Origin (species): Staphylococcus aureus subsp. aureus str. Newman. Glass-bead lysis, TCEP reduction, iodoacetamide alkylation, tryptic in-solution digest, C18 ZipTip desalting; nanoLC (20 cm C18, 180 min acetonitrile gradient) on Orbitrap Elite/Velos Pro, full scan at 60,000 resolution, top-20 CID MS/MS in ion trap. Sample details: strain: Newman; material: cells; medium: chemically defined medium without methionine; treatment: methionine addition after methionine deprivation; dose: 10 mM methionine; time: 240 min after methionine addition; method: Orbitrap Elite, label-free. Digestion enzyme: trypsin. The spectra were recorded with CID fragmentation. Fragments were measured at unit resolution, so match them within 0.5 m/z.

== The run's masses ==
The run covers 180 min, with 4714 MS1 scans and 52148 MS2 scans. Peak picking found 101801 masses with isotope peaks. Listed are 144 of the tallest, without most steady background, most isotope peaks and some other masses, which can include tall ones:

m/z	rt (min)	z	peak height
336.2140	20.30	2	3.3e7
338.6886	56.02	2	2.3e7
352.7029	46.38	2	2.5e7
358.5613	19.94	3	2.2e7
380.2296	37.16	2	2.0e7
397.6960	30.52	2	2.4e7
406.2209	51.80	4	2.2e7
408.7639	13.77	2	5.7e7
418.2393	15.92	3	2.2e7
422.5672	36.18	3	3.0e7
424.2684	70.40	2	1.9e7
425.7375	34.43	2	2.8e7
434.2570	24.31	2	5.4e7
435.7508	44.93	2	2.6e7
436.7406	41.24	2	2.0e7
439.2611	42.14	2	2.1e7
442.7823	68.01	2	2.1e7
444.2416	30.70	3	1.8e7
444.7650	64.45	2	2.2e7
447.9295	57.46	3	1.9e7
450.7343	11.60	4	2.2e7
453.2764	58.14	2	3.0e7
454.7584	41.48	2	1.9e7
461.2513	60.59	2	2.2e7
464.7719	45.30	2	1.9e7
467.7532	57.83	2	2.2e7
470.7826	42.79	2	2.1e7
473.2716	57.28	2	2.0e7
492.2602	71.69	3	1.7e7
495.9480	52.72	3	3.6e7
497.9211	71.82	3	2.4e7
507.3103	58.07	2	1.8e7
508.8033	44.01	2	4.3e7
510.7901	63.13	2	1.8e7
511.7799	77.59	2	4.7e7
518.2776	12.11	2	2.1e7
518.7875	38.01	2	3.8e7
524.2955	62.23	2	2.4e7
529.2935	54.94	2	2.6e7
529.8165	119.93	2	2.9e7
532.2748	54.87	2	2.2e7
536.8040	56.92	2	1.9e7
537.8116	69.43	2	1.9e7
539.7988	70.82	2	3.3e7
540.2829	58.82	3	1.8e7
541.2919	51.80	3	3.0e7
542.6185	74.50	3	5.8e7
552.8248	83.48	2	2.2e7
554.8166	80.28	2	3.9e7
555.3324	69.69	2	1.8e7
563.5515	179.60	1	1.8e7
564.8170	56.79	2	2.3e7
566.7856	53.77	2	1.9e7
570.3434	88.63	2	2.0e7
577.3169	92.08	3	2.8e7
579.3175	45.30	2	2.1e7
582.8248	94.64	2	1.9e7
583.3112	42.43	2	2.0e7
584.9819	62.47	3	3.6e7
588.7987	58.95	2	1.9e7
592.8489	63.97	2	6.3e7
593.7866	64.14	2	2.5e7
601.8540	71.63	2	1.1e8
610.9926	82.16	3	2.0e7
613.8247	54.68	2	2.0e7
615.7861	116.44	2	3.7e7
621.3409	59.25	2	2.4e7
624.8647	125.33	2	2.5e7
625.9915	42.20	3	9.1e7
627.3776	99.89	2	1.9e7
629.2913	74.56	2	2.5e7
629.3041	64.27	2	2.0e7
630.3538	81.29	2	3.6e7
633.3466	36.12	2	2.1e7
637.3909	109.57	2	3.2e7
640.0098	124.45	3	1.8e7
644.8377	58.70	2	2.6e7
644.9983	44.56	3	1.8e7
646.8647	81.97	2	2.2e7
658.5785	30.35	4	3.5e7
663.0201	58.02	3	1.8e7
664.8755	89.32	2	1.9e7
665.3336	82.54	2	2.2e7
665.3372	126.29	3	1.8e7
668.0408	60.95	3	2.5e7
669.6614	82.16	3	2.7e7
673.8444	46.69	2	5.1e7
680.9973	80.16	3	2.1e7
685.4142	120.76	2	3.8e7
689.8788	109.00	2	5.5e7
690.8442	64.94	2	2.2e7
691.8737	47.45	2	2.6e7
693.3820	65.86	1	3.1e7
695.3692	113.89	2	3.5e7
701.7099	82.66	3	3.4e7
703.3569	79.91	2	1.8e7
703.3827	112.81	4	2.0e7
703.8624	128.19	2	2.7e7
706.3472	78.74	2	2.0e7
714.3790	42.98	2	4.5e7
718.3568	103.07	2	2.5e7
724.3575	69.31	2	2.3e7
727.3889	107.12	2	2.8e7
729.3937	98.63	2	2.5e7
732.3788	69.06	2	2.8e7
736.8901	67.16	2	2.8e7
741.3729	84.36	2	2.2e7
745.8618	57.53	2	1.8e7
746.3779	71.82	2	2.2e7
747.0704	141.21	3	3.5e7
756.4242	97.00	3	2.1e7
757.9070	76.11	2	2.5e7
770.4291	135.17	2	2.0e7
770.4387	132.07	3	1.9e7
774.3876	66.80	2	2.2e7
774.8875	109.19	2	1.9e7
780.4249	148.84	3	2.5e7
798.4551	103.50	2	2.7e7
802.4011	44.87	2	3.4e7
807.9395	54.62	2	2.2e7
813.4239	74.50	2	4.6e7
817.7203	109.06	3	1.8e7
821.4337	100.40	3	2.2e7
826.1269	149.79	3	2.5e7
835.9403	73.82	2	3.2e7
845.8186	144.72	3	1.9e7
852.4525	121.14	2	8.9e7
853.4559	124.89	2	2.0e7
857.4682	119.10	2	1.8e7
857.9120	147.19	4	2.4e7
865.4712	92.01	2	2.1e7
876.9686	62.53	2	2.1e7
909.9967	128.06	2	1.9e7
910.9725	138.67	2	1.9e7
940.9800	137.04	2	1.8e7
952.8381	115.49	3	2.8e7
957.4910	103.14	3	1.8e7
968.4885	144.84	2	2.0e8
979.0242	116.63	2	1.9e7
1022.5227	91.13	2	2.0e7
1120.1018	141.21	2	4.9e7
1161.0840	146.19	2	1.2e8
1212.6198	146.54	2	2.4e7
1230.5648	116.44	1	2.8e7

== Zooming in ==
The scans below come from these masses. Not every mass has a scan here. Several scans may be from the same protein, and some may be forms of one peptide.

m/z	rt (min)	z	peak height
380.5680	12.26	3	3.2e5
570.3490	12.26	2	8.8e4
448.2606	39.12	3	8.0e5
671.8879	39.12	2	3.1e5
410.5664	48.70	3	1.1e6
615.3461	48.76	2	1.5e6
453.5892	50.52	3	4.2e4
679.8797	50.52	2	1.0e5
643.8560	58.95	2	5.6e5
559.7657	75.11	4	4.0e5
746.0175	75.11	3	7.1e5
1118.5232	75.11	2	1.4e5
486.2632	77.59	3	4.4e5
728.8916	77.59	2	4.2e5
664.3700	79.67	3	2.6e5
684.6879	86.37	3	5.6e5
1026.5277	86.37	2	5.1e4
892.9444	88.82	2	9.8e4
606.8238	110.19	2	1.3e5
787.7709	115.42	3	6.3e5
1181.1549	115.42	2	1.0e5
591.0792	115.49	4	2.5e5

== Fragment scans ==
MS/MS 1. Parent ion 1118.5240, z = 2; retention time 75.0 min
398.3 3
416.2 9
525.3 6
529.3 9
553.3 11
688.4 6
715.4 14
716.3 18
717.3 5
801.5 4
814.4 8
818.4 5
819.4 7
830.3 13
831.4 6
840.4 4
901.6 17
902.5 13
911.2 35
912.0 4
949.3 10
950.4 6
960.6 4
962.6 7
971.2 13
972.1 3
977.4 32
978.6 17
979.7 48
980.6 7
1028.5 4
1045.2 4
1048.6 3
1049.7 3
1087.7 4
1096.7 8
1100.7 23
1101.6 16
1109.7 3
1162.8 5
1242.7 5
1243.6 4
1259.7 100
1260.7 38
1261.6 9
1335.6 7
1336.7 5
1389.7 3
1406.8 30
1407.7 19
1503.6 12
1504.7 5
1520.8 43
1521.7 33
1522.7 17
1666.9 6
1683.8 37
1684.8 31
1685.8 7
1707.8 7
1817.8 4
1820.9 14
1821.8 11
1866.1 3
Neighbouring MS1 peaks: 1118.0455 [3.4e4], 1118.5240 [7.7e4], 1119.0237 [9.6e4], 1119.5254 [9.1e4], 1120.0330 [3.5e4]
Labelled peaks: y(5) 529.3; y(7) +GE 715.4; y(8) +V 814.4; y(9) +S 901.6; y(10) +F 1048.6; y(12) +PN 1259.7; y(13) +F 1406.8; y(14) +N 1520.8; y(15) +Y 1683.8; y(16) +H 1820.9; y(16)(2+) 911.2; y(17)(2+) +H 979.7; y(18)(2+) +M 1045.2; b(3) +FMH 416.2; b(4) +H 553.3; b(5) +Y 716.3; b(6) +N 830.3; b(7) +F 977.4; b(10) +PNF 1335.6; b(14) 1707.8; y(12)-NH3 1242.7; y(13)-NH3 1389.7; y(15)-NH3 1666.9; b(3)-H2O 398.3; b(7)-NH3 960.6; b(12)-H2O 1503.6; a(4) 525.3; a(5) 688.4; a(7) 949.3; p-H2O(2+) 1109.7; b(5) M+1 717.3; b(6) M+1 831.4; b(7) M+1 978.6; y(12)-NH3 M+1 1243.6; y(12) M+1 1260.7; b(10) M+1 1336.7; y(13) M+1 1407.7; y(15) M+1 1684.8; y(16) M+1 1821.8
Top candidate: FMHHYNFPNFSVGETGPVR
Assignment confidence: very high, 99%
From: Polyribonucleotide nucleotidyltransferase (pnp, A6QGH3)

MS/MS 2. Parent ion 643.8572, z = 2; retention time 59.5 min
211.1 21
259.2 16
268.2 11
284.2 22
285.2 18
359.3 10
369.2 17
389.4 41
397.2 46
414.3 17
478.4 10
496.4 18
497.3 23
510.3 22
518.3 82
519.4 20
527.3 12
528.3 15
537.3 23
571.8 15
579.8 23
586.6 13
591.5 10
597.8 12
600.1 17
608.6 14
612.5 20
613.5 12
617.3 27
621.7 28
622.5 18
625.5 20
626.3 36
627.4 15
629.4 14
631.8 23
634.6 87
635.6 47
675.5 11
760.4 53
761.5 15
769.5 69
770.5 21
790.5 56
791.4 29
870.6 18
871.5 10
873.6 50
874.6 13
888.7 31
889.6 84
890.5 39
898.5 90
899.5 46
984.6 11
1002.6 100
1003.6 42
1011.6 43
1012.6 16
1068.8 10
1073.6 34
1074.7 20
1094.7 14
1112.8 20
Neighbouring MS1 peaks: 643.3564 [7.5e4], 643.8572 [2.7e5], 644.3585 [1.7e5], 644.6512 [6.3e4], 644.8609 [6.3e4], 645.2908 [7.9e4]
Labelled peaks: y(3) +ITR 389.4; y(4) +E 518.3; y(6) +IE 760.4; y(7) +I 873.6; y(8) +E 1002.6; b(2) +[+57.0215]-AR 285.2; b(3) +E 414.3; b(4) +I 527.3; b(6) +IE 769.5; b(7) +E 898.5; b(8) +I 1011.6; b(9) +T 1112.8; y(2)-NH3 259.2; y(8)-H2O 984.6; b(2)-NH3 268.2; b(3)-NH3 397.2; b(4)-NH3 510.3; p-H2O(2+) 634.6; y(4) M+1 519.4; y(6) M+1 761.5; b(6) M+1 770.5; y(7) M+1 874.6; b(7) M+1 899.5; y(8) M+1 1003.6; b(8) M+1 1012.6
Top candidate: [+57.0215]-AREIIEEITR
Assignment confidence: moderate, 70%
Alternative assignments: something unlisted (very low, 30%)
From: Polyribonucleotide nucleotidyltransferase (pnp, A6QGH3), if the peptide is right

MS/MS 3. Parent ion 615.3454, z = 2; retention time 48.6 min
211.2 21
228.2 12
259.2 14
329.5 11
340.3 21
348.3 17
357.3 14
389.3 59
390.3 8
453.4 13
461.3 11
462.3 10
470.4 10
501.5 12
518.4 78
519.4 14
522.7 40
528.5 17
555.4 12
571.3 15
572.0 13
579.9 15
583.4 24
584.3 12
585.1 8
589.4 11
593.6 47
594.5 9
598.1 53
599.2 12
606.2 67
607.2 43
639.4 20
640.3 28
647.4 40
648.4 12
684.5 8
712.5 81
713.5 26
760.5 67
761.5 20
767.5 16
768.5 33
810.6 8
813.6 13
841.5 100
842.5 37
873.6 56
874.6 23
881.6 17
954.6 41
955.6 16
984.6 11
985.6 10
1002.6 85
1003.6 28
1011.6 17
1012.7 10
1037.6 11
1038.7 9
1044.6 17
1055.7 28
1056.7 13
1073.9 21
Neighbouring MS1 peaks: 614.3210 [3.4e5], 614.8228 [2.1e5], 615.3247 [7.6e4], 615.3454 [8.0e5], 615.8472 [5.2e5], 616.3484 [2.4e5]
Labelled peaks: y(3) +ITR 389.3; y(4) +E 518.4; y(5) +E 647.4; y(6) +I 760.5; y(7) +I 873.6; y(8) +E 1002.6; b(2) +AR 228.2; b(3) +E 357.3; b(4) +I 470.4; b(5) +I 583.4; b(6) +E 712.5; b(7) +E 841.5; b(8) +I 954.6; b(9) +T 1055.7; y(2)-NH3 259.2; y(8)-H2O 984.6; b(2)-NH3 211.2; b(3)-NH3 340.3; b(4)-NH3 453.4; b(9)-H2O 1037.6; a(5) 555.4; a(6) 684.5; a(7) 813.6; p-H2O(2+) 606.2; y(3) M+1 390.3; y(4) M+1 519.4; b(5) M+1 584.3; y(5) M+1 648.4; b(6) M+1 713.5; y(6) M+1 761.5; b(7) M+1 842.5; y(7) M+1 874.6; b(8) M+1 955.6; y(8) M+1 1003.6; b(9)-H2O M+1 1038.7; b(9) M+1 1056.7
Top candidate: AREIIEEITR
Assignment confidence: very high, 99%
From: Polyribonucleotide nucleotidyltransferase (pnp, A6QGH3)

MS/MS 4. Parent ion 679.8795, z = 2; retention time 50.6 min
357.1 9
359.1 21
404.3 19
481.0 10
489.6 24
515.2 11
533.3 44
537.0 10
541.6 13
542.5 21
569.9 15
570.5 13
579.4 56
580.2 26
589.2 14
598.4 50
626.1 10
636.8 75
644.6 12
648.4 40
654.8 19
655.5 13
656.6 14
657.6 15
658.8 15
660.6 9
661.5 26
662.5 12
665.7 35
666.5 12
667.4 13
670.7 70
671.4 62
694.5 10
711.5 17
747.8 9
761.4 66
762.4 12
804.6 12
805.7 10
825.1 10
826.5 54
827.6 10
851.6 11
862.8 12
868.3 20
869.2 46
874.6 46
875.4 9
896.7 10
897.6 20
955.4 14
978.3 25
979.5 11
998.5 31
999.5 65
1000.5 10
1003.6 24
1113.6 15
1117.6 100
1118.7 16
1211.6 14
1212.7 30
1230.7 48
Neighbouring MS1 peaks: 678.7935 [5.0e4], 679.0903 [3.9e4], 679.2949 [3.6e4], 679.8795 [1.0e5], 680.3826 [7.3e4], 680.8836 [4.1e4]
Labelled peaks: y(4) 404.3; y(5) +E 533.3; y(6) +D 648.4; y(7) +I 761.4; y(8) +I 874.6; y(9) +E 1003.6; y(10) +N 1117.6; y(11) +I 1230.7; b(5) 598.4; b(6) +I 711.5; b(7) +D 826.5; b(10) +ETG 1113.6; b(11) +V 1212.7; b(6)-NH3 694.5; p-H2O(2+) 670.7; y(7) M+1 762.4; b(7) M+1 827.6; y(10) M+1 1118.7
Top candidate: KINEIIDETGVK
Assignment confidence: very high, 99%
From: Polyribonucleotide nucleotidyltransferase (pnp, A6QGH3)

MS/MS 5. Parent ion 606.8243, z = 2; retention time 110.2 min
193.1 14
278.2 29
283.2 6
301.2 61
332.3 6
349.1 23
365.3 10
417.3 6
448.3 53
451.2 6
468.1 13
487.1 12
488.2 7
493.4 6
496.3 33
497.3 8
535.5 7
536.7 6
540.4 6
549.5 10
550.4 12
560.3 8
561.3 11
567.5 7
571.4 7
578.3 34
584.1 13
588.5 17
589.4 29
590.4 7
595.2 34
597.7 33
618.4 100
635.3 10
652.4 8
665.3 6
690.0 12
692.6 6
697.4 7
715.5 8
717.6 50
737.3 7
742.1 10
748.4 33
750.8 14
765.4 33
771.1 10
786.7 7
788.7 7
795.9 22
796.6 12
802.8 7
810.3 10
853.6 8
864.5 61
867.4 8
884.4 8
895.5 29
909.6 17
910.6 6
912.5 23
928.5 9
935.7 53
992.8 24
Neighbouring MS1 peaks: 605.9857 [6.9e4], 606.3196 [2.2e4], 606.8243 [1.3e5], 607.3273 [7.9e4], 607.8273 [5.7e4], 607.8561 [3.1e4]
Labelled peaks: y(3) +PGK 301.2; y(4) +F 448.3; y(5) +L 561.3; y(6) +G 618.4; y(7) +V 717.6; y(8) +F 864.5; y(9) +A 935.7; b(2) +[+57.0215]-YG 278.2; b(3) +A 349.1; b(4) +F 496.3; b(5) +V 595.2; b(6) +G 652.4; b(7) +L 765.4; b(8) +F 912.5; y(3)-H2O 283.2; a(1) 193.1; p-H2O(2+) 597.7; b(4) M+1 497.3
Top candidate: [+57.0215]-YGAFVGLFPGK
Assignment confidence: moderate, 70%
Alternative assignments: something unlisted (very low, 30%)
From: Polyribonucleotide nucleotidyltransferase (pnp, A6QGH3), if the peptide is right

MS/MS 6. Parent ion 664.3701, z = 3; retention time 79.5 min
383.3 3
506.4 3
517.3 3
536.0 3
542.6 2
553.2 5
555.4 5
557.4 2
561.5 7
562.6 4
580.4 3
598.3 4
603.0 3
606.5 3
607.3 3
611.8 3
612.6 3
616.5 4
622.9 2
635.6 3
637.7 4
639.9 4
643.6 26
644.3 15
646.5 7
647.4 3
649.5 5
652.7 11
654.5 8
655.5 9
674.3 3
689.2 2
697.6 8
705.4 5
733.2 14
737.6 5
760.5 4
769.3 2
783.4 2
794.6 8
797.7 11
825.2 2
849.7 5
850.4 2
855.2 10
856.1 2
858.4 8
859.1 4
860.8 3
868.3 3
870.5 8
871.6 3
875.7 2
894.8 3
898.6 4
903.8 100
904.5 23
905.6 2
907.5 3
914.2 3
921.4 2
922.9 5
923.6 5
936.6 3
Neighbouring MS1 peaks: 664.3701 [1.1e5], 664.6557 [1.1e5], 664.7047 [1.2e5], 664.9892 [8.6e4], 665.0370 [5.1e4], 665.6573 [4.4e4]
Labelled peaks: y(5) 555.4; y(6) +V 654.5; y(8) +SE 870.5; y(13)(2+) 733.2; y(14)(2+) +E 797.7; y(15)(2+) +D 855.2; y(16)(2+) +P 903.8; y(8) M+1 871.6
Top candidate: [+57.0215]-KPDEIRPLDSEVGILPR
Assignment confidence: low, 45%
Alternative assignments: K[+57.0215]PDEIRPLDSEVGILPR (low, 45%)
From: Polyribonucleotide nucleotidyltransferase (pnp, A6QGH3)

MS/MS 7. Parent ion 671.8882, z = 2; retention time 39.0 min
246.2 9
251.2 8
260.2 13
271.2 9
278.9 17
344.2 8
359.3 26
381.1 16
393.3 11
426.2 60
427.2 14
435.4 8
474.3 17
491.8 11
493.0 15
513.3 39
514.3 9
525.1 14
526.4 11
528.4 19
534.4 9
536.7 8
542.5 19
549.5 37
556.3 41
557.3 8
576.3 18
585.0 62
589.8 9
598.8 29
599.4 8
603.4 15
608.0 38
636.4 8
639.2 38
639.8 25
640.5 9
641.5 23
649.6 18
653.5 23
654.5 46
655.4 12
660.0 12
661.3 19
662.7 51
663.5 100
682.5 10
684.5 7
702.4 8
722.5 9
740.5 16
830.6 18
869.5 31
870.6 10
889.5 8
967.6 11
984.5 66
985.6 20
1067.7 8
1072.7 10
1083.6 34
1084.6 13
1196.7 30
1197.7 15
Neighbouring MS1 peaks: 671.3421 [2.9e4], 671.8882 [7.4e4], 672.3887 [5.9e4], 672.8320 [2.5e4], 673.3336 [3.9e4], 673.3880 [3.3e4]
Labelled peaks: y(2) +LK 260.2; y(3) +V 359.3; y(4) +D 474.3; y(5) +E 603.4; y(6) +V 702.4; y(7) +K 830.6; y(9) +IE 1072.7; b(2) +NR 271.2; b(4) +IE 513.3; b(5) +K 641.5; b(6) +V 740.5; b(7) +E 869.5; b(7)(2+) 435.4; b(8) +D 984.5; b(8)(2+) 493.0; b(9) +V 1083.6; b(9)(2+) 542.5; b(10) +L 1196.7; y(6)-H2O 684.5; b(6)-H2O 722.5; b(8)-NH3 967.6; p-H2O(2+) 662.7; b(4) M+1 514.3; b(7) M+1 870.6; b(8) M+1 985.6; b(9) M+1 1084.6; b(10) M+1 1197.7
Top candidate: NRIEKVEDVLK
Assignment confidence: very high, 99%
From: Polyribonucleotide nucleotidyltransferase (pnp, A6QGH3)

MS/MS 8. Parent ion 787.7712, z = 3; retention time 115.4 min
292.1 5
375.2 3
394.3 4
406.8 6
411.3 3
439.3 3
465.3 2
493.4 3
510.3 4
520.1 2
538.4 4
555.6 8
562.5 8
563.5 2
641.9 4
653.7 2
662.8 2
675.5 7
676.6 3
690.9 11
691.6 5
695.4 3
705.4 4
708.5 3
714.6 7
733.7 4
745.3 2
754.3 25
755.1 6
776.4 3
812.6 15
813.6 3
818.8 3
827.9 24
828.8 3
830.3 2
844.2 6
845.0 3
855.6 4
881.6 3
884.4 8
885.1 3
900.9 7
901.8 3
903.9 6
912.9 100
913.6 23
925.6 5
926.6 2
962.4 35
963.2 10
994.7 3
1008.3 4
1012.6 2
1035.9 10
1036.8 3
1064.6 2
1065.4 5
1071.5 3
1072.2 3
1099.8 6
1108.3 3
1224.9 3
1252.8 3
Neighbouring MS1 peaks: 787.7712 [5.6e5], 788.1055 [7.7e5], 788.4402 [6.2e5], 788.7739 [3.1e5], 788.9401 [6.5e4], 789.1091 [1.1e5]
Labelled peaks: y(5) 562.5; y(6) +I 675.5; y(7) +H 812.6; y(7)(2+) 406.8; y(8) +L 925.6; y(11) +DAL 1224.9; y(14)(2+) +PGK 754.3; y(15)(2+) +F 827.9; y(16)(2+) +L 884.4; y(17)(2+) +G 912.9; y(18)(2+) +V 962.4; y(19)(2+) +F 1035.9; y(19)(3+) 690.9; b(3) +YGA 292.1; b(4) +F 439.3; b(5) +V 538.4; b(7) +GL 708.5; b(8) +F 855.6; b(12) 1252.8; b(16)(2+) 844.2; b(21)(2+) 1108.3; y(5) M+1 563.5; y(6) M+1 676.6; y(7) M+1 813.6; y(8) M+1 926.6
Top candidate: YGAFVGLFPGKDALLHISQISK
Assignment confidence: very high, 99%
From: Polyribonucleotide nucleotidyltransferase (pnp, A6QGH3)

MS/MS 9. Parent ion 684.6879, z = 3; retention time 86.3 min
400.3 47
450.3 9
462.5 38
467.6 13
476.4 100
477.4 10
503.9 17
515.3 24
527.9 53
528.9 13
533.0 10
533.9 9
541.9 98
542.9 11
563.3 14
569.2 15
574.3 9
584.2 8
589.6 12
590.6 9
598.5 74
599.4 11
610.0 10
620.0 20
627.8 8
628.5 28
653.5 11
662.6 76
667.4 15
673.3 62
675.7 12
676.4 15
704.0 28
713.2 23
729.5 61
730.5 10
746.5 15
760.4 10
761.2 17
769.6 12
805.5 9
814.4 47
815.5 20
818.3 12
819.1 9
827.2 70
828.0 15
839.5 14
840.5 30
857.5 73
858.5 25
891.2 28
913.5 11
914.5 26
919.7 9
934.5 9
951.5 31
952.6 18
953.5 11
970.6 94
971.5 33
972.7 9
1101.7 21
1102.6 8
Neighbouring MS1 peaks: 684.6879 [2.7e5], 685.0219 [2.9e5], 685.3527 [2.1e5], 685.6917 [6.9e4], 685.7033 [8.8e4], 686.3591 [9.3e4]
Labelled peaks: y(3) +QPR 400.3; y(4) +D 515.3; y(5) +I 628.5; y(6) +T 729.5; y(7) +Q 857.5; y(8) +L 970.6; y(9) +M 1101.7; y(10)(2+) +H 620.0; b(7) 814.4; b(8) +H 951.5; b(8)(2+) 476.4; b(9)(2+) +M 541.9; b(10)(2+) +L 598.5; b(11)(2+) +Q 662.6; b(12)(2+) +T 713.2; b(13)(2+) +I 769.6; b(14)(2+) +D 827.2; b(15)(2+) +Q 891.2; y(7)-H2O 839.5; y(7)-NH3 840.5; b(11)-H2O(2+) 653.5; b(12)-H2O(2+) 704.0; y(6) M+1 730.5; b(7) M+1 815.5; y(7) M+1 858.5; b(8) M+1 952.6; y(8) M+1 971.5; y(9) M+1 1102.6
Top candidate: GRLEIMNHMLQTIDQPR
Assignment confidence: very high, 99%
From: Polyribonucleotide nucleotidyltransferase (pnp, A6QGH3)

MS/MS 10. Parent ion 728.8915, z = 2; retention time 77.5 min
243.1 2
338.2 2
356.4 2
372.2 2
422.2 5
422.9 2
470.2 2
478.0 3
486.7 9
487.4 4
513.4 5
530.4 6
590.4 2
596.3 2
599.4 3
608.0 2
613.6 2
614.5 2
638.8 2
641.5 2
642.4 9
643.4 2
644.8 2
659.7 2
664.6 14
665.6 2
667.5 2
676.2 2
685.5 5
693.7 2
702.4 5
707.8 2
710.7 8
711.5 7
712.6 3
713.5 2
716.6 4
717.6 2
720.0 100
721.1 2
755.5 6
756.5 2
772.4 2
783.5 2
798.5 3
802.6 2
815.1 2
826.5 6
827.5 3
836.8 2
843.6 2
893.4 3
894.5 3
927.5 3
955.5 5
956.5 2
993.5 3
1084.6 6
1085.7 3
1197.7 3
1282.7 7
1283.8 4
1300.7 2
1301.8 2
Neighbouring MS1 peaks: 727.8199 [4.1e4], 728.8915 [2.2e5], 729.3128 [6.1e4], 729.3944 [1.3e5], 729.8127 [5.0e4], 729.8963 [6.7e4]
Labelled peaks: y(4) 530.4; y(7)(2+) +ALE 422.2; y(8)(2+) +E 486.7; y(10)(2+) +IE 608.0; y(11)(2+) +I 664.6; b(2) +EI 243.1; b(5) +IEE 614.5; b(6) +A 685.5; b(7) +L 798.5; b(8) +E 927.5; b(11) +QAR 1282.7; y(4)-NH3 513.4; y(5)-H2O 641.5; y(5)-NH3 642.4; y(6)-NH3 755.5; y(7)-NH3 826.5; y(8)-NH3 955.5; y(9)-NH3 1084.6; y(10)-NH3 1197.7; p-H2O(2+) 720.0; y(5)-NH3 M+1 643.4; y(6)-NH3 M+1 756.5; y(7)-NH3 M+1 827.5; y(8)-NH3 M+1 956.5; y(9)-NH3 M+1 1085.7; b(11) M+1 1283.8
Top candidate: EIIEEALEQARR
Assignment confidence: very high, 99%
From: Polyribonucleotide nucleotidyltransferase (pnp, A6QGH3)

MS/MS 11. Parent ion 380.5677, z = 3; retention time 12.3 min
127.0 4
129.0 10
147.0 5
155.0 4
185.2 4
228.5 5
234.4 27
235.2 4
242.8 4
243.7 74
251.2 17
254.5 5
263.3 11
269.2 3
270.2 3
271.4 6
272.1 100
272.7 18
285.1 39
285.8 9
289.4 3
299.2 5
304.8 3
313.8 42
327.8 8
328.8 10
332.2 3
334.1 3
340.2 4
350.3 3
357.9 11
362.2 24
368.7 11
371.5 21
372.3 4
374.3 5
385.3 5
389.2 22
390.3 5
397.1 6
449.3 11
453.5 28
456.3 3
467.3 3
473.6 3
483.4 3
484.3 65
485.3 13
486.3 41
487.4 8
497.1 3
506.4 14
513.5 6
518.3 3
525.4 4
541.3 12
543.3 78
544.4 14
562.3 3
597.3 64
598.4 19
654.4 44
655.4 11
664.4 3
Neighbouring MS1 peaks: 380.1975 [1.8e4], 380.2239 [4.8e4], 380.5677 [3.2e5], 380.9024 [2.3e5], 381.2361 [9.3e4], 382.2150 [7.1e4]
Labelled peaks: y(1) +K 147.0; y(3) +GK 332.2; y(4) +G 389.2; y(5) +P 486.3; y(5)(2+) 243.7; y(6) +G 543.3; y(6)(2+) 272.1; y(7)(2+) +I 328.8; b(2) +IR 270.2; b(3) +D 385.3; b(4) +V 484.3; b(5) +I 597.3; b(5)(2+) 299.2; b(6) +G 654.4; b(6)(2+) 327.8; y(4) M+1 390.3; b(4) M+1 485.3; y(5) M+1 487.4; y(6) M+1 544.4; b(5) M+1 598.4; b(6) M+1 655.4
Top candidate: IRDVIGPGGKK
Assignment confidence: very high, 99%
From: Polyribonucleotide nucleotidyltransferase (pnp, A6QGH3)

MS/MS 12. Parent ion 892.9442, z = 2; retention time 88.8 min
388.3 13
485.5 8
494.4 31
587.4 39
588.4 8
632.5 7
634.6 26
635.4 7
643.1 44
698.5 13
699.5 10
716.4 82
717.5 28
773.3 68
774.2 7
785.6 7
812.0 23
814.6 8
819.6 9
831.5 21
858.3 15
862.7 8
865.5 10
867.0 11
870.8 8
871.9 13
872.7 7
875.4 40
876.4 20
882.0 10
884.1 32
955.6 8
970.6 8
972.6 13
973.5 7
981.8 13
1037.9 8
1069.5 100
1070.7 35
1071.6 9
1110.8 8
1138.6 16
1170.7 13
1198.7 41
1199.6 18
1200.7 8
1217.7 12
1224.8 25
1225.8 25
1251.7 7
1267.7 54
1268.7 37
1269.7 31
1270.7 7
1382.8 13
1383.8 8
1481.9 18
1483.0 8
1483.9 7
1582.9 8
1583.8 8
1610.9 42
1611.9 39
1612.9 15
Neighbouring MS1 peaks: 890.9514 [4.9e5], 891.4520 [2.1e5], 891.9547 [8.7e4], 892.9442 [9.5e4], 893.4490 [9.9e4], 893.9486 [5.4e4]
Labelled peaks: y(5) 587.4; y(6) +E 716.4; y(7) +D 831.5; y(8)(2+) +R 494.4; y(11)(2+) +PAE 643.1; y(13)(2+) +FI 773.3; b(3) +[-17.0265]-QEF 388.3; b(9) 1069.5; b(10) +E 1198.7; b(12) +AL 1382.8; b(13) +V 1481.9; b(14) +E 1610.9; y(6)-H2O 698.5; y(8)-NH3 970.6; y(8)-H2O(2+) 485.5; y(11)-NH3 1267.7; b(11)-H2O 1251.7; a(14) 1582.9; y(10)-NH3 or a(10) 1170.7; p-H2O(2+) 884.1; y(5) M+1 588.4; y(6) M+1 717.5; b(9) M+1 1070.7; b(10) M+1 1199.6; y(11)-NH3 M+1 1268.7; b(12) M+1 1383.8; b(13) M+1 1483.0; b(14) M+1 1611.9
Top candidate: [-17.0265]-QEFIPAERDEALVER
Assignment confidence: very high, 99%
From: Polyribonucleotide nucleotidyltransferase (pnp, A6QGH3)

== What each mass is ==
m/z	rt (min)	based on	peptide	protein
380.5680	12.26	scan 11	IRDVIGPGGKK	pnp
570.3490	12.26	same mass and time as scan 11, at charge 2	IRDVIGPGGKK	pnp
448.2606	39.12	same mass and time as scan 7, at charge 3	NRIEKVEDVLK	pnp
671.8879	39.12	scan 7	NRIEKVEDVLK	pnp
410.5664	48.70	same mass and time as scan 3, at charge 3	AREIIEEITR	pnp
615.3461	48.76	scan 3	AREIIEEITR	pnp
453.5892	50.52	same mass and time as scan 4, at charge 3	KINEIIDETGVK	pnp
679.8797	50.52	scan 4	KINEIIDETGVK	pnp
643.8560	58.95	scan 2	[+57.0215]-AREIIEEITR (uncertain)	pnp, if the peptide is right
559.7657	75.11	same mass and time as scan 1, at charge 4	FMHHYNFPNFSVGETGPVR	pnp
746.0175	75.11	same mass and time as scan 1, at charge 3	FMHHYNFPNFSVGETGPVR	pnp
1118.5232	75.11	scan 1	FMHHYNFPNFSVGETGPVR	pnp
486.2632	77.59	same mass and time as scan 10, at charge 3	EIIEEALEQARR	pnp
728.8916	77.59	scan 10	EIIEEALEQARR	pnp
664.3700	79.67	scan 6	[+57.0215]-KPDEIRPLDSEVGILPR (site uncertain)	pnp
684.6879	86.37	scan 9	GRLEIMNHMLQTIDQPR	pnp
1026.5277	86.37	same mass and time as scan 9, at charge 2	GRLEIMNHMLQTIDQPR	pnp
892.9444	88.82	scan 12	[-17.0265]-QEFIPAERDEALVER	pnp
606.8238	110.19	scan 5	[+57.0215]-YGAFVGLFPGK (uncertain)	pnp, if the peptide is right
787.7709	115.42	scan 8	YGAFVGLFPGKDALLHISQISK	pnp
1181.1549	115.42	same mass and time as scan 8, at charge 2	YGAFVGLFPGKDALLHISQISK	pnp
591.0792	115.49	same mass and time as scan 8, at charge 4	YGAFVGLFPGKDALLHISQISK	pnp

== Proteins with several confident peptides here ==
- Scans 1, 3, 4, 6, 7, 8, 9, 10, 11 and 12: 10 peptides of Polyribonucleotide nucleotidyltransferase (pnp, A6QGH3). These scans cover residues 231-245, 324-340, 380-398, 521-549, 569-590, 612-621 and 639-671 of its 698 residues. Scans 2 and 5 may belong here too.